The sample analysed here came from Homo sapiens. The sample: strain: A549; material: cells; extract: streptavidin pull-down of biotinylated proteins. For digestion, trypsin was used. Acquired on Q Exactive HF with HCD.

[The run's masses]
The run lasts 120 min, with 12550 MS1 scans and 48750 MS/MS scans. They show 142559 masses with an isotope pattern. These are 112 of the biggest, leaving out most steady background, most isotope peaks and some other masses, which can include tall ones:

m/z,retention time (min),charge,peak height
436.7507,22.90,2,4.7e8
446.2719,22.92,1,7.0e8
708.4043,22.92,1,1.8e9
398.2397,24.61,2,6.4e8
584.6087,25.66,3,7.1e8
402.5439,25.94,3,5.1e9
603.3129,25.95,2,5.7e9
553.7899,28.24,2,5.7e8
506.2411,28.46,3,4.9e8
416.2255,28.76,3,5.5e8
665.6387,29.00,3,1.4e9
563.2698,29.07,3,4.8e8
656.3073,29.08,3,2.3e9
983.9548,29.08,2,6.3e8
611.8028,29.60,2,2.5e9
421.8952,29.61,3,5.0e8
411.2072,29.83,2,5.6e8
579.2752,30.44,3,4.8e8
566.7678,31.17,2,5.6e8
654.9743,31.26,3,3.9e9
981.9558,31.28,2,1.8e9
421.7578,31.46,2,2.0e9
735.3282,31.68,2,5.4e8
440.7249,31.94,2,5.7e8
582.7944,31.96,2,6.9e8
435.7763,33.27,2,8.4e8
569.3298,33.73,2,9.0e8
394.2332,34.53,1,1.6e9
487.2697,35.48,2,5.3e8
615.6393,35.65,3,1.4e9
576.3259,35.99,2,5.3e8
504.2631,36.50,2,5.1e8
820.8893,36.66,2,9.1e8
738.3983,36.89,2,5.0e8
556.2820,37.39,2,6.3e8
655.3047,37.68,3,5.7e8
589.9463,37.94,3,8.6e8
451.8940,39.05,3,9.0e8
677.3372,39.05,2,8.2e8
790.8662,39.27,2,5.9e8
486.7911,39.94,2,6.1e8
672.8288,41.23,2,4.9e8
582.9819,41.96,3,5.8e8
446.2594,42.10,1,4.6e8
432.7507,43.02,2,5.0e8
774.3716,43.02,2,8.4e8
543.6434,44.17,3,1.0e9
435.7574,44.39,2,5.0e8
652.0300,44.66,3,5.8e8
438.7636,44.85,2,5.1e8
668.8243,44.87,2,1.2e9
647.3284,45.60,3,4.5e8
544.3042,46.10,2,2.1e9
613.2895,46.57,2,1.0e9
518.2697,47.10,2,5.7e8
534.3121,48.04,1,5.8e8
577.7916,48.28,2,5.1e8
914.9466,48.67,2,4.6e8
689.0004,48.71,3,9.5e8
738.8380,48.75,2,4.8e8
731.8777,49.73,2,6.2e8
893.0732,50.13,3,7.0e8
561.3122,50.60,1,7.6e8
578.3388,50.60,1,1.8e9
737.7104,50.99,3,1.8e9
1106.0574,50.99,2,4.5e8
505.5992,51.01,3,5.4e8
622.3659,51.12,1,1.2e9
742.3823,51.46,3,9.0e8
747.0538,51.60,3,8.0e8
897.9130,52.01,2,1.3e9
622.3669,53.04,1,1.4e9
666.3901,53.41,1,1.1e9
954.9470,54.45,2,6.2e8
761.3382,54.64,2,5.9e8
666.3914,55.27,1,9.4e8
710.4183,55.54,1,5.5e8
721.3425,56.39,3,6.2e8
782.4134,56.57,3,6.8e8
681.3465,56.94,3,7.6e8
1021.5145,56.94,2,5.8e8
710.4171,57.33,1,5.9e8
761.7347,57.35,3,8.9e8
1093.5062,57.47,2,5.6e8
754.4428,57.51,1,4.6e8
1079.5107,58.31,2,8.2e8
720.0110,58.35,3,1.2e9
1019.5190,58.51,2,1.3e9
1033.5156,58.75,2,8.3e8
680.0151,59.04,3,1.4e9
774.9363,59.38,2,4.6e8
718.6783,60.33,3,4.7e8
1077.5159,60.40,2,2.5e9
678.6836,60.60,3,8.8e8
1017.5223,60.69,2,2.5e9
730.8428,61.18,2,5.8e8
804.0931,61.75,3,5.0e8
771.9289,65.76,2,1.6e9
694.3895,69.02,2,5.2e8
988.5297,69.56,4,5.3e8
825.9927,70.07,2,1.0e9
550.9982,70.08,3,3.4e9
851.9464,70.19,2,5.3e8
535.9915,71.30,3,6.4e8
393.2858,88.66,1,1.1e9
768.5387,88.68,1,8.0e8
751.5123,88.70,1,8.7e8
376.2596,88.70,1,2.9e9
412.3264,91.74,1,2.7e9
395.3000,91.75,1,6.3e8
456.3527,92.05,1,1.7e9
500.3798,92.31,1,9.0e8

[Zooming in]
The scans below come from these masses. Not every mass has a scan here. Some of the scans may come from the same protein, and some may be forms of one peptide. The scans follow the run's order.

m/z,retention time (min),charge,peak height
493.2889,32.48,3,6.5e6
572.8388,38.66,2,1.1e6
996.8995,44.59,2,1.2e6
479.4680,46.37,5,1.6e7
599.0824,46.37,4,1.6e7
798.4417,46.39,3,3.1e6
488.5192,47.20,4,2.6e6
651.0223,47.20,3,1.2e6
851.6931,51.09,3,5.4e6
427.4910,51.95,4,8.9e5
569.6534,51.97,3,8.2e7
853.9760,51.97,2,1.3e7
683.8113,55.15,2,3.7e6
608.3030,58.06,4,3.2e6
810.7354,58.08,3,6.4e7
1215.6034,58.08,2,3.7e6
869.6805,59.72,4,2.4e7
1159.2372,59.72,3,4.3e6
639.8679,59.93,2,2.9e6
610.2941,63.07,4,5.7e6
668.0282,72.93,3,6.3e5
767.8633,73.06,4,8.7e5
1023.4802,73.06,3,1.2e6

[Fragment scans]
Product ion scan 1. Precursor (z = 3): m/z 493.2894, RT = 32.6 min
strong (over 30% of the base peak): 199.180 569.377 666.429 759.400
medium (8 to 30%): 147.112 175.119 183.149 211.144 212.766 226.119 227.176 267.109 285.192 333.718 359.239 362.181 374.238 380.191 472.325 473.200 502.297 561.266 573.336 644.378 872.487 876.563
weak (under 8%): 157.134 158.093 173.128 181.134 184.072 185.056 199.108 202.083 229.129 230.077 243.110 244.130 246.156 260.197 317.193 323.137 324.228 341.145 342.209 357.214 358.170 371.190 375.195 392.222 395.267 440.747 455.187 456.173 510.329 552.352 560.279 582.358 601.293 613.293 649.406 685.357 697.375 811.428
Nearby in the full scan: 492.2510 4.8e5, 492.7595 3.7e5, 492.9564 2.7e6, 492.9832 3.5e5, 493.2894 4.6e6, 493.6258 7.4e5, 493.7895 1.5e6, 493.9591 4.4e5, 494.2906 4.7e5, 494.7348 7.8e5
Matched peaks: 175.119 (y1 +R) | 246.156 (y2 +A) | 359.239 (y3 +L) | 472.325 (y4 +L) | 569.377 (y5 +P) | 285.192 (y5 2+) | 666.429 (y6 +P) | 333.718 (y6 2+) | 876.563 (y8 +PL) | 230.077 (b2 +ND) | 358.170 (b3 +K) | 473.200 (b4 +D) | 601.293 (b5 +K) | 811.428 (b7 +PL) | 158.093 (y1-NH3) | 229.129 (y2-NH3) | 342.209 (y3-NH3) | 552.352 (y5-NH3) | 649.406 (y6-NH3) | 341.145 (b3-NH3) | 455.187 (b4-H2O) | 456.173 (b4-NH3) | 202.083 (a2) | 183.149 (PL-CO internal) | 199.180 (LL-CO internal) | 211.144 (PL internal) | 227.176 (LL internal) | 244.130 (DK internal) | 324.228 (PLL internal) | 395.267 (PLLA internal)
Sequence: NDKDKPLPPLLAR via the M+1 peak
Reliability: 0.90
Close rivals: none

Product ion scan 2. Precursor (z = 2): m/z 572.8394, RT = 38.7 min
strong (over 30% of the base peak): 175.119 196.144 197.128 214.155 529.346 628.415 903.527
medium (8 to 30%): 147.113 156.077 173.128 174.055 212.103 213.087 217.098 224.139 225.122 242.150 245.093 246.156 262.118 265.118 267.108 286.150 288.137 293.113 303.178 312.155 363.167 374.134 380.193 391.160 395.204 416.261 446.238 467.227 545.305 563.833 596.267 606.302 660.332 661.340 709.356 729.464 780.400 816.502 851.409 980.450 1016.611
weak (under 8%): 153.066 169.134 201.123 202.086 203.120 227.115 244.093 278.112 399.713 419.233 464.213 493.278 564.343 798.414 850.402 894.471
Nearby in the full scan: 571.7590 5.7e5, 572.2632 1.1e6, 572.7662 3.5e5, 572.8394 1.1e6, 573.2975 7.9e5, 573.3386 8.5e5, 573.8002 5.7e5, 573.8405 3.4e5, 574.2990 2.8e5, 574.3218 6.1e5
Matched peaks: 175.119 (y1 +R) | 303.178 (y2 +Q) | 416.261 (y3 +L) | 529.346 (y4 +L) | 628.415 (y5 +V) | 729.464 (y6 +T) | 816.502 (y7 +S) | 903.527 (y8 +S) | 1016.611 (y9 +L) | 242.150 (b2 +QL) | 286.150 (y2-NH3) | 224.139 (b2-H2O) | 225.122 (b2-NH3) | 312.155 (b3-NH3) | 214.155 (a2) | 563.833 (p-H2O 2+)
Sequence: QLSSTVLLQR
Reliability: 0.99
Close rivals: none
From: E3 SUMO-protein ligase PIAS1 (PIAS1, O75925)

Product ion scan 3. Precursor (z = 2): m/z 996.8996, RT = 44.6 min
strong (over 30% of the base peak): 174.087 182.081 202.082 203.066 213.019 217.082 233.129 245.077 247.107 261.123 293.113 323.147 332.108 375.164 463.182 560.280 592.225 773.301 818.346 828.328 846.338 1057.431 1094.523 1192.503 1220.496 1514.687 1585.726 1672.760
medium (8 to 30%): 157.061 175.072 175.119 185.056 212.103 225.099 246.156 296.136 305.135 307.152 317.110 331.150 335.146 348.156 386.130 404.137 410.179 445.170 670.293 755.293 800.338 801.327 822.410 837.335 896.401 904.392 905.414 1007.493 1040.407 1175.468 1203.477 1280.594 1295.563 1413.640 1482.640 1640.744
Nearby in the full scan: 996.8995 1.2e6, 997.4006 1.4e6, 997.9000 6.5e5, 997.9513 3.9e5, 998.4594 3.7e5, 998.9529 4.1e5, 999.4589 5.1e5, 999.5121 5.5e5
Matched peaks: 182.081 (y1 +Y) | 773.301 (y6) | 202.082 (b2 +NS) | 317.110 (b3 +D) | 404.137 (b4 +S) | 846.338 (b8) | 1057.431 (b10 +PN) | 1220.496 (b11 +Y) | 293.113 (y2-H2O) | 755.293 (y6-H2O) | 185.056 (b2-NH3) | 386.130 (b4-H2O) | 828.328 (b8-H2O) | 1040.407 (b10-NH3) | 1203.477 (b11-NH3) | 174.087 (a2) | 818.346 (a8) | 1192.503 (a11) | 296.136 (ASH internal) | 332.108 (SDE internal) | 348.156 (PYS internal) | 375.164 (PNY internal) | 463.182 (PYSD internal) | 592.225 (PYSDE internal)
Sequence: NSDSFASHPNYPYSDEY
Reliability: 0.90
Close rivals: none
From: Aldo-keto reductase family 1 member C3 (AKR1C3, P42330)

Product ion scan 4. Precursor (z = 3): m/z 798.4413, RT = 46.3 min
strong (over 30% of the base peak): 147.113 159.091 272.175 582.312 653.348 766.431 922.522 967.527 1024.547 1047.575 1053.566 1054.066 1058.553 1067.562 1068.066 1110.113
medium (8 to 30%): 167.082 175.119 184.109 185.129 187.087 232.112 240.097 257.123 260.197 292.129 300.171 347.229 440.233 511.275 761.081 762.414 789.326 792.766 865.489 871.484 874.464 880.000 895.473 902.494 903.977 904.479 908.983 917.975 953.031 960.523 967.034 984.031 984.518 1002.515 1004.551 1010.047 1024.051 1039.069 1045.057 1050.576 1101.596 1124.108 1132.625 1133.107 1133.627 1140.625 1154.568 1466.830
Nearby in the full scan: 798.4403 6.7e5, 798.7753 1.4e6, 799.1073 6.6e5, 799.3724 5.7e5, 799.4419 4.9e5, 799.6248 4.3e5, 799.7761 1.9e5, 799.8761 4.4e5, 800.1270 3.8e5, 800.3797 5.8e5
Matched peaks: 147.113 (y1 +K) | 260.197 (y2 +L) | 347.229 (y3 +S) | 871.484 (y8) | 880.000 (y15 2+) | 1047.575 (y18 2+ +STF) | 1140.625 (y19 2+ +W) | 300.171 (b2 +LW) | 1154.568 (b9) | 902.494 (b15 2+) | 967.034 (b16 2+ +E) | 1024.051 (b17 2+ +N) | 1067.562 (b18 2+ +S) | 1124.108 (b19 2+ +L) | 1039.069 (y18-NH3 2+) | 1058.553 (b18-H2O 2+) | 272.175 (a2) | 792.766 (p-NH3 3+) | 159.091 (immonium W) | 967.527 (b16 2+ iso1) | 1024.547 (b17 2+ iso1) | 1068.066 (b18 2+ iso1)
Sequence: LWSTFHRPELVRPALENSLK
Reliability: 0.99
Close rivals: none
From: Aldo-keto reductase family 1 member C3 (AKR1C3, P42330)

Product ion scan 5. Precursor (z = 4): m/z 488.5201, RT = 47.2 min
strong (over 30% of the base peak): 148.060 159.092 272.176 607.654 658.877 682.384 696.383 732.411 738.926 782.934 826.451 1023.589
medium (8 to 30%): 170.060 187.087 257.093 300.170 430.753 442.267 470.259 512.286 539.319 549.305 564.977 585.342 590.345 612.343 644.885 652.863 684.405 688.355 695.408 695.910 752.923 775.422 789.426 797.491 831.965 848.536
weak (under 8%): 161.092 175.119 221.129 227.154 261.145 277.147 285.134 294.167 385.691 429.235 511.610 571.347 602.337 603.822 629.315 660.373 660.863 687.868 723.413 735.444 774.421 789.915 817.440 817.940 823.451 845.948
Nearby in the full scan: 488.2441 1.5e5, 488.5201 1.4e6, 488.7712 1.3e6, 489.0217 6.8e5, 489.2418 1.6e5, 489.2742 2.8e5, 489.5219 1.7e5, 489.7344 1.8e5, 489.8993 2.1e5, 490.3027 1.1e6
Compared with scan 4, this peptide measures about 442.25 Da lighter. Shared peaks include scan 4's b2. Shifted by that mass, divided by the ion's charge: scan 4's y8 to 429.235 (y4 here), y15 2+ to 658.877 (y11 2+ here), y18 2+ to 826.451 (y14 2+ here).
Matched peaks: 148.060 (y1 +E) | 261.145 (y2 +L) | 429.235 (y4 +PA) | 585.342 (y5 +R) | 684.405 (y6 +V) | 797.491 (y7 +L) | 1023.589 (y9 +PE) | 590.345 (y10 2+ +R) | 658.877 (y11 2+ +H) | 732.411 (y12 2+ +F) | 782.934 (y13 2+ +T) | 826.451 (y14 2+ +S) | 300.170 (b2 +LW) | 723.413 (y12-H2O 2+) | 774.421 (y13-NH3 2+) | 817.440 (y14-H2O 2+) | 817.940 (y14-NH3 2+) | 752.923 (b12-H2O 2+) | 272.176 (a2) | 285.134 (FH internal) | 294.167 (HR internal) | 159.092 (immonium W)
Sequence: LWSTFHRPELVRPALE
Reliability: 0.99
Close rivals: none
From: Aldo-keto reductase family 1 member C3 (AKR1C3, P42330)

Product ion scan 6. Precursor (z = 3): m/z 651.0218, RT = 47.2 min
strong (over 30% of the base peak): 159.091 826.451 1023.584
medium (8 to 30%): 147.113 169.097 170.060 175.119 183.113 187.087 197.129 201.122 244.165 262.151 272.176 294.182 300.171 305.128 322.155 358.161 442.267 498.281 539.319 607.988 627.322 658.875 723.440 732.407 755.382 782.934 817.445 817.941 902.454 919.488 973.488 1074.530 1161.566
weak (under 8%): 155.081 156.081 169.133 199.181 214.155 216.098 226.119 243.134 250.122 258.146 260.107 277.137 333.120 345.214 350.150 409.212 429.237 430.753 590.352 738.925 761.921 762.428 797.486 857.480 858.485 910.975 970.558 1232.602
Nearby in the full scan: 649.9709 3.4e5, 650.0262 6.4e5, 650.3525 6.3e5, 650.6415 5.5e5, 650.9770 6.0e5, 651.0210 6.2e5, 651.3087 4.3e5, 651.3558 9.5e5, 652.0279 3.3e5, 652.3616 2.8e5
The same neutral mass as scan 5, in a different charge state and at about the same time. The peaks in common include that scan's y4, y7, y9, y10 2+, y11 2+, y12 2+, y13 2+ and y14 2+.
Matched peaks: 429.237 (y4) | 797.486 (y7 +LVR) | 1023.584 (y9 +PE) | 590.352 (y10 2+ +R) | 658.875 (y11 2+ +H) | 732.407 (y12 2+ +F) | 782.934 (y13 2+ +T) | 826.451 (y14 2+ +S) | 919.488 (y15 2+ +W) | 300.171 (b2 +LW) | 761.921 (b12 2+) | 243.134 (y2-H2O) | 817.445 (y14-H2O 2+) | 817.941 (y14-NH3 2+) | 910.975 (y15-NH3 2+) | 272.176 (a2) | 169.097 (PA internal) | 159.091 (immonium W) | 762.428 (b12 2+ iso1)
Sequence: LWSTFHRPELVRPALE
Reliability: 0.99
Close rivals: none
From: Aldo-keto reductase family 1 member C3 (AKR1C3, P42330)

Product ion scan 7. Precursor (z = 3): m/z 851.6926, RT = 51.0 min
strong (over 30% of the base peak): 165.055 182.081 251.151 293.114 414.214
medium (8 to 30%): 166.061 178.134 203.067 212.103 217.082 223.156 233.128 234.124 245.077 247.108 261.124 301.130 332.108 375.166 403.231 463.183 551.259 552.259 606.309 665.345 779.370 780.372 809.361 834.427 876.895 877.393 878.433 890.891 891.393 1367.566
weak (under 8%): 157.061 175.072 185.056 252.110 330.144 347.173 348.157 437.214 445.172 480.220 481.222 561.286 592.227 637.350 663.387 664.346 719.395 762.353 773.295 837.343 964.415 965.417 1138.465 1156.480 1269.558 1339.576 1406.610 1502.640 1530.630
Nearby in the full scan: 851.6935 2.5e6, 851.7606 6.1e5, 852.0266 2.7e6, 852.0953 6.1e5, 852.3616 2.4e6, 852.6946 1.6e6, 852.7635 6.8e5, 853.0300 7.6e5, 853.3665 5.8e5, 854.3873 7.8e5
Against scan 3, this peptide measures about 560.27 Da heavier. The peaks in common include that scan's y1 and y6. Shifted by that mass: scan 3's b2 to 762.353 (b6 here), b3 to 877.393 (b7 here), b4 to 964.415 (b8 here), b8 to 1406.610 (b12 here).
Matched peaks: 182.081 (y1 +Y) | 773.295 (y6) | 251.151 (b2 +LH) | 414.214 (b3 +Y) | 561.286 (b4 +F) | 762.353 (b6 +NS) | 877.393 (b7 +D) | 964.415 (b8 +S) | 1269.558 (b11 +FAS) | 1406.610 (b12 +H) | 809.361 (b14 2+ +PN) | 890.891 (b15 2+ +Y) | 293.114 (y2-H2O) | 223.156 (a2) | 330.144 (PYS-H2O internal) | 332.108 (SDE internal) | 348.157 (PYS internal) | 375.166 (PNY internal) | 463.183 (PYSD internal) | 592.227 (PYSDE internal) | 891.393 (b15 2+ iso1) | 965.417 (b8 iso1)
Sequence: LHYFNSDSFASHPNYPYSDEY
Reliability: 0.99
Close rivals: none
From: Aldo-keto reductase family 1 member C3 (AKR1C3, P42330)

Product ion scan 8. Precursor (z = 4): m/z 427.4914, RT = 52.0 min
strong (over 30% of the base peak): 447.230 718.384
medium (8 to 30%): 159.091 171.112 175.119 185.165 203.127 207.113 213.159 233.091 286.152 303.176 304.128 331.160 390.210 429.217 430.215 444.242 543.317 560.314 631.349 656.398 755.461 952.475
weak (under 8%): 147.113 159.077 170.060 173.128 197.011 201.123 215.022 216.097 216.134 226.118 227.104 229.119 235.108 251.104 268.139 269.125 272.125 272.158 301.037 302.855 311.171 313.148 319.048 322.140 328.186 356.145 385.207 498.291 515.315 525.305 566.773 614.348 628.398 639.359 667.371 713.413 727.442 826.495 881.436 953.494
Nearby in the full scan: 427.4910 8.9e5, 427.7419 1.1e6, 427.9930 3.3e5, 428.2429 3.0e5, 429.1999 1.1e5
Matched peaks: 175.119 (y1 +R) | 303.176 (y2 +Q) | 390.210 (y3 +S) | 447.230 (y4 +G) | 560.314 (y5 +L) | 631.349 (y6 +A) | 718.384 (y7 +S) | 881.436 (y8 +Y) | 952.475 (y9 +A) | 216.134 (b2 +SK) | 331.160 (b3 +D) | 444.242 (b4 +I) | 543.317 (b5 +V) | 272.158 (b5 2+) | 656.398 (b6 +L) | 755.461 (b7 +V) | 826.495 (b8 +A) | 286.152 (y2-NH3) | 429.217 (y4-H2O) | 313.148 (b3-H2O) | 525.305 (b5-H2O) | 639.359 (b6-NH3) | 515.315 (a5) | 628.398 (a6) | 159.077 (SA internal) | 171.112 (VA internal) | 185.165 (IV-CO internal) | 201.123 (DI-CO internal) | 207.113 (AY-CO internal) | 213.159 (IV internal) | 216.097 (SQ internal) | 229.119 (DI internal) | 233.091 (YS-H2O internal) | 235.108 (AY internal) | 251.104 (YS internal) | 304.128 (AYS-H2O internal) | 322.140 (AYS internal) | 328.186 (DIV internal)
Sequence: SKDIVLVAYSALGSQR
Reliability: 0.99
Close rivals: none
From: Aldo-keto reductase family 1 member C3 (AKR1C3, P42330) (or a close relative)

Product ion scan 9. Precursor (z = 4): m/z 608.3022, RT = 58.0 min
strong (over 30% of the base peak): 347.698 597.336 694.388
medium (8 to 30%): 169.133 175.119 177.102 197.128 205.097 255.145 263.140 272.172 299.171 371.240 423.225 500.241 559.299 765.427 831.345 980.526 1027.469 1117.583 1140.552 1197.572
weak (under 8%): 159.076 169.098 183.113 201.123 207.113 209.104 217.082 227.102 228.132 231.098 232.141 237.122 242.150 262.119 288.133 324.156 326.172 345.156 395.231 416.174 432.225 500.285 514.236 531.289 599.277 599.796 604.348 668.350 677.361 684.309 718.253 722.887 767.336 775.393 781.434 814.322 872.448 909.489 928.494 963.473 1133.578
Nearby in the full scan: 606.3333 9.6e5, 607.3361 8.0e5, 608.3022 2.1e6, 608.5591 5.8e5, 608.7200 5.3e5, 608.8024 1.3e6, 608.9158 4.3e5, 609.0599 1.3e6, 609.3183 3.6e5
Matched peaks: 175.119 (y1 +R) | 272.172 (y2 +P) | 371.240 (y3 +V) | 500.285 (y4 +E) | 597.336 (y5 +P) | 299.171 (y5 2+) | 694.388 (y6 +P) | 347.698 (y6 2+) | 765.427 (y7 +A) | 928.494 (y8 +Y) | 228.132 (b2 +LN) | 684.309 (b6) | 831.345 (b7 +M(ox)) | 416.174 (b7 2+) | 1027.469 (b9 +PV) | 514.236 (b9 2+) | 1140.552 (b10 +L) | 1197.572 (b11 +G) | 255.145 (y2-NH3) | 677.361 (y6-NH3) | 814.322 (b7-NH3) | 963.473 (b9-CH4SO) | 1133.578 (b11-CH4SO) | 159.076 (GT internal) | 169.098 (AP internal) | 169.133 (PV-CO internal) | 177.102 (GF-CO internal) | 197.128 (PV internal) | 205.097 (GF internal) | 227.102 (PE internal) | 262.119 (GFG internal) | 324.156 (PPE internal) | 326.172 (PEV internal) | 423.225 (PPEV internal)
Sequence: LNDGHFM(ox)PVLGFGTYAPPEVPR
Reliability: 0.99
Close rivals: none
From: Aldo-keto reductase family 1 member C3 (AKR1C3, P42330) (or a close relative)

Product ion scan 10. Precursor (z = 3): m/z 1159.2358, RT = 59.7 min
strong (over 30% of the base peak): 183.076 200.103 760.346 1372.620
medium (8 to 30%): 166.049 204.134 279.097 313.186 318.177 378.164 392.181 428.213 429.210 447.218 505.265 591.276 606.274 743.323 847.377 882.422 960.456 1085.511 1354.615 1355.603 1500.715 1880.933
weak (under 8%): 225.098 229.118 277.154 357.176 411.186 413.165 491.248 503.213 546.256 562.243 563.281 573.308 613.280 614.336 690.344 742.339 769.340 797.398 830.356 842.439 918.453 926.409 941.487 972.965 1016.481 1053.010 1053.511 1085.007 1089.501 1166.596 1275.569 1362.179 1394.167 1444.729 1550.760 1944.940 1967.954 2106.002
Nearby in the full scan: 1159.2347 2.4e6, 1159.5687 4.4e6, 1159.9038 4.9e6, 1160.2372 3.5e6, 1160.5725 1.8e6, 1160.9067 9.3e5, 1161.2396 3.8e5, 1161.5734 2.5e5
Matched peaks: 204.134 (y2 +GK) | 318.177 (y3 +N) | 447.218 (y4 +E) | 562.243 (y5 +D) | 760.346 (y7 +PT) | 847.377 (y8 +S) | 960.456 (y9 +L) | 1089.501 (y10 +E) | 1275.569 (y12 +GE) | 1372.620 (y13 +P) | 1500.715 (y14 +K) | 972.965 (y18 2+) | 1016.481 (y19 2+ +S) | 1085.007 (y20 2+ +H) | 200.103 (b2 +AQ) | 313.186 (b3 +L) | 428.213 (b4 +D) | 591.276 (b5 +Y) | 690.344 (b6 +V) | 918.453 (b8 +DL) | 429.210 (y4-H2O) | 742.339 (y7-H2O) | 743.323 (y7-NH3) | 830.356 (y8-NH3) | 1354.615 (y13-H2O) | 1355.603 (y13-NH3) | 1967.954 (y19-CH4SO) | 1053.010 (y20-CH4SO 2+) | 183.076 (b2-NH3) | 411.186 (b4-NH3) | 563.281 (a5) | 225.098 (HS internal) | 229.118 (LD internal) | 277.154 (LY internal) | 279.097 (DY internal) | 357.176 (QLD internal) | 378.164 (DYV internal) | 392.181 (LDY internal) | 413.165 (PGEE internal) | 491.248 (LDYV internal) | 505.265 (DLYL internal) | 573.308 (PM(ox)SLK internal) | 613.280 (PGEELS internal) | 1053.511 (y20-CH4SO 2+ iso1) | 1085.511 (y20 2+ iso1)
Sequence: AQLDYVDLYLIHSPM(ox)SLKPGEELSPTDENGK
Reliability: 0.99
Close rivals: none
From: Aldo-keto reductase family 1 member C3 (AKR1C3, P42330)

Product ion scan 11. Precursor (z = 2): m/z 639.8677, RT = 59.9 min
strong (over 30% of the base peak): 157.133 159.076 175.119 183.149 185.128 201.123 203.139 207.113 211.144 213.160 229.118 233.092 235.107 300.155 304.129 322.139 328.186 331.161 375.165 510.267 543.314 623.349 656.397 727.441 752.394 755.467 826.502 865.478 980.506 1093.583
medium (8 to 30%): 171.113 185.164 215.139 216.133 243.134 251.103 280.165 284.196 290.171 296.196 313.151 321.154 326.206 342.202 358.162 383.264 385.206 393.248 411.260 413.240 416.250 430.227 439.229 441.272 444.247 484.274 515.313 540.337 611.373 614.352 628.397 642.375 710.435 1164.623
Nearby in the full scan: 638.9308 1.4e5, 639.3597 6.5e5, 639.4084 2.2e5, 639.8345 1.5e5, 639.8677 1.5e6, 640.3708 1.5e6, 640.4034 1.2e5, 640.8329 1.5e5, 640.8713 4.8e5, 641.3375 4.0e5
Against scan 8, the neutral mass is about 428.22 Da lighter. Shared peaks include scan 8's b2, b3, b4, b5, b6, b7 and b8. Shifted by that mass: scan 8's y6 to 203.139 (y2 here), y7 to 290.171 (y3 here).
Matched peaks: 203.139 (y2 +AL) | 290.171 (y3 +S) | 216.133 (b2 +SK) | 331.161 (b3 +D) | 444.247 (b4 +I) | 543.314 (b5 +V) | 656.397 (b6 +L) | 755.467 (b7 +V) | 826.502 (b8 +A) | 185.128 (y2-H2O) | 313.151 (b3-H2O) | 416.250 (a4) | 284.196 (LVA internal) | 304.129 (AYS-H2O internal) | 322.139 (AYS internal) | 328.186 (DIV internal) | 383.264 (VLVA internal) | 441.272 (DIVL internal)
Sequence: SKDIVLVAYSAL
Reliability: 0.99
Close rivals: none
From: Aldo-keto reductase family 1 member C3 (AKR1C3, P42330) (or a close relative)

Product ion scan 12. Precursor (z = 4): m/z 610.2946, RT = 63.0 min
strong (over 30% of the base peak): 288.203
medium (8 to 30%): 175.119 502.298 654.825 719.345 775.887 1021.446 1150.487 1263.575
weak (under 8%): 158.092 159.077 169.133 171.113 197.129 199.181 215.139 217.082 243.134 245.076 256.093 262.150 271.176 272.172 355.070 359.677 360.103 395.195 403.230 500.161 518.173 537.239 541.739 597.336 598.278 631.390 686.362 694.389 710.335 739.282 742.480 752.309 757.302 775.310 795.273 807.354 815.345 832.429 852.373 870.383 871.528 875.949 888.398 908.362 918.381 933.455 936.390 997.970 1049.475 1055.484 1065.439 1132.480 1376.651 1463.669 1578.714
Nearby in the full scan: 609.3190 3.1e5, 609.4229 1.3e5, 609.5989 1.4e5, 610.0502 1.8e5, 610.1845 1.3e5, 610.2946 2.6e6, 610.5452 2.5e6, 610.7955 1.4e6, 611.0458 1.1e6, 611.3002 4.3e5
Matched peaks: 175.119 (y1 +R) | 272.172 (y2 +P) | 359.677 (y6 2+) | 395.195 (y7 2+ +A) | 537.239 (b5) | 815.345 (b7 +FM) | 158.092 (y1-NH3)
Sequence: LNDGHFMPVLGFGTYAPPEVPR + an aluminium ion in place of three protons (+23.958 Da) (site open)
Reliability: 0.40
Close rivals: none of these (prob. 0.60)
From: Aldo-keto reductase family 1 member C3 (AKR1C3, P42330) (or a close relative), if the peptide is right

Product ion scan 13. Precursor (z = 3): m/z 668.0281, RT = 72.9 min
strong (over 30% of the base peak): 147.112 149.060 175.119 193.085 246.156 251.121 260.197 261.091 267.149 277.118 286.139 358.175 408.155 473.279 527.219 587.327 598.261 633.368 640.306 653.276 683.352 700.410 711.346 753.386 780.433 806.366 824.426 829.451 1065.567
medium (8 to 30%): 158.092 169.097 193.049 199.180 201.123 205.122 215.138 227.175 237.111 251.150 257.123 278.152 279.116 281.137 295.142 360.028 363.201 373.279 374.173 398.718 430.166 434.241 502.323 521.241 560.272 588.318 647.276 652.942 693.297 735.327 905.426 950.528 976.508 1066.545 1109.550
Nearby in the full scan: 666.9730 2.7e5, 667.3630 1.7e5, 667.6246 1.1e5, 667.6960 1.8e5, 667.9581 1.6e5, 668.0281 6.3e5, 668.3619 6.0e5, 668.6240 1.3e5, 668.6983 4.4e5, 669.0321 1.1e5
Matched peaks: 147.112 (y1 +K) | 260.197 (y2 +L) | 373.279 (y3 +I) | 502.323 (y4 +E) | 633.368 (y5 +M) | 780.433 (y6 +F) | 950.528 (y8 +GL) | 1065.567 (y9 +D) | 169.097 (b2 +AP) | 598.261 (b5 +YEH) | 711.346 (b6 +L) | 824.426 (b7 +I) | 1109.550 (b10 +IDG) | 683.352 (a6) | 286.139 (IDG internal) | 374.173 (MEI internal) | 408.155 (FME internal) | 521.241 (LFME internal) | 640.306 (PYEHL internal)
Sequence: APYEHLIIDGLFMEILK
Reliability: 0.99
Close rivals: none
From: E3 SUMO-protein ligase PIAS1 (PIAS1, O75925)

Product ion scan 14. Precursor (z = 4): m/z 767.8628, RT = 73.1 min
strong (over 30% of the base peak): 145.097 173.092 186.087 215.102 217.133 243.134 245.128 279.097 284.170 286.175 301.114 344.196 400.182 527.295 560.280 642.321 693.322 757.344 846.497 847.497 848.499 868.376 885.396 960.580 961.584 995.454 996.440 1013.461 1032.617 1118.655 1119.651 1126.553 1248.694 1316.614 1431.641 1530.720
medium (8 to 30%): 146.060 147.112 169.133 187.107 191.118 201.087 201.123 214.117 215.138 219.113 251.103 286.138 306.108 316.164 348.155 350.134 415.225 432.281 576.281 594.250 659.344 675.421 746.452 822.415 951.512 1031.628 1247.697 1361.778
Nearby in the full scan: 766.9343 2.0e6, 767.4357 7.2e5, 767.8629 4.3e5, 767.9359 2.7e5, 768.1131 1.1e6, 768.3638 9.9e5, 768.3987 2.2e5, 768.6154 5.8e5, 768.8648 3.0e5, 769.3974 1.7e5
Matched peaks: 147.112 (y1 +K) | 284.170 (y2 +H) | 527.295 (y5 +GSV) | 642.321 (y6 +D) | 757.344 (y7 +D) | 885.396 (y8 +Q) | 1013.461 (y9 +Q) | 1126.553 (y10 +I) | 1316.614 (y11 +W(kyn)) | 1431.641 (y12 +D) | 1530.720 (y13 +V) | 279.097 (b2 +YD) | 350.134 (b3 +A) | 594.250 (b5 +PF) | 693.322 (b6 +V) | 868.376 (y8-NH3) | 995.454 (y9-H2O) | 996.440 (y9-NH3) | 251.103 (a2) | 286.138 (ADV internal) | 301.114 (NAD internal) | 316.164 (APF internal) | 344.196 (PFV internal) | 348.155 (FAE internal) | 400.182 (VNAD internal) | 560.280 (W(kyn)IQQ internal)
Sequence: YDAPFVFAEVNADVVDW(kyn)IQQDDGSVHK
Reliability: 0.90
Close rivals: none
From: Protein-glutamine gamma-glutamyltransferase 2 (TGM2, P21980)

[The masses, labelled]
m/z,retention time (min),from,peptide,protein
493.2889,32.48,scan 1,NDKDKPLPPLLAR via the M+1 peak,-
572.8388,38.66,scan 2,QLSSTVLLQR,PIAS1
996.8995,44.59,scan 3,NSDSFASHPNYPYSDEY,AKR1C3
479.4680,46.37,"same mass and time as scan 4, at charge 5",LWSTFHRPELVRPALENSLK,AKR1C3
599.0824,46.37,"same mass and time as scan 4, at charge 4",LWSTFHRPELVRPALENSLK,AKR1C3
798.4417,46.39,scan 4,LWSTFHRPELVRPALENSLK,AKR1C3
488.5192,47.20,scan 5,LWSTFHRPELVRPALE,AKR1C3
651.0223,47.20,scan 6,LWSTFHRPELVRPALE,AKR1C3
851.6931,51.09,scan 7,LHYFNSDSFASHPNYPYSDEY,AKR1C3
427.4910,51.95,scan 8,SKDIVLVAYSALGSQR,AKR1C3 (or a close relative)
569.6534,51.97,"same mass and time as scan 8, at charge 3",SKDIVLVAYSALGSQR,AKR1C3 (or a close relative)
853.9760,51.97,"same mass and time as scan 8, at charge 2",SKDIVLVAYSALGSQR,AKR1C3 (or a close relative)
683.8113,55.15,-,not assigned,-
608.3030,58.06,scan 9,LNDGHFM(ox)PVLGFGTYAPPEVPR,AKR1C3 (or a close relative)
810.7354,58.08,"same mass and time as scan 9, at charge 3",LNDGHFM(ox)PVLGFGTYAPPEVPR,AKR1C3 (or a close relative)
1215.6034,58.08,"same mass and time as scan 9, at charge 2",LNDGHFM(ox)PVLGFGTYAPPEVPR,AKR1C3 (or a close relative)
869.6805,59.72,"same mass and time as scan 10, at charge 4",AQLDYVDLYLIHSPM(ox)SLKPGEELSPTDENGK,AKR1C3
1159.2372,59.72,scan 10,AQLDYVDLYLIHSPM(ox)SLKPGEELSPTDENGK,AKR1C3
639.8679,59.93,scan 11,SKDIVLVAYSAL,AKR1C3 (or a close relative)
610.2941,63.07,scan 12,"LNDGHFMPVLGFGTYAPPEVPR, carrying an aluminium ion in place of three protons (+23.958 Da) at an undetermined site (only a guess)","AKR1C3 (or a close relative), if the peptide is right"
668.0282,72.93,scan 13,APYEHLIIDGLFMEILK,PIAS1
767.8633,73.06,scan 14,YDAPFVFAEVNADVVDW(kyn)IQQDDGSVHK,TGM2
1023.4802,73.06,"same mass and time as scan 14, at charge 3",YDAPFVFAEVNADVVDW(kyn)IQQDDGSVHK,TGM2

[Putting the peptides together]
- Scans 2 and 13: 2 peptides of E3 SUMO-protein ligase PIAS1 (PIAS1, O75925). These scans cover residues 287-296 and 381-397 of its 651 residues.
- Scans 3, 4, 5, 6, 7, 8, 9, 10 and 11: 8 peptides of Aldo-keto reductase family 1 member C3 (AKR1C3, P42330). These scans cover residues 10-31, 85-104, 106-136, 208-223 and 303-323 of its 323 residues. 3 of the peptides could also come from a close relative. Scan 12 may belong here too.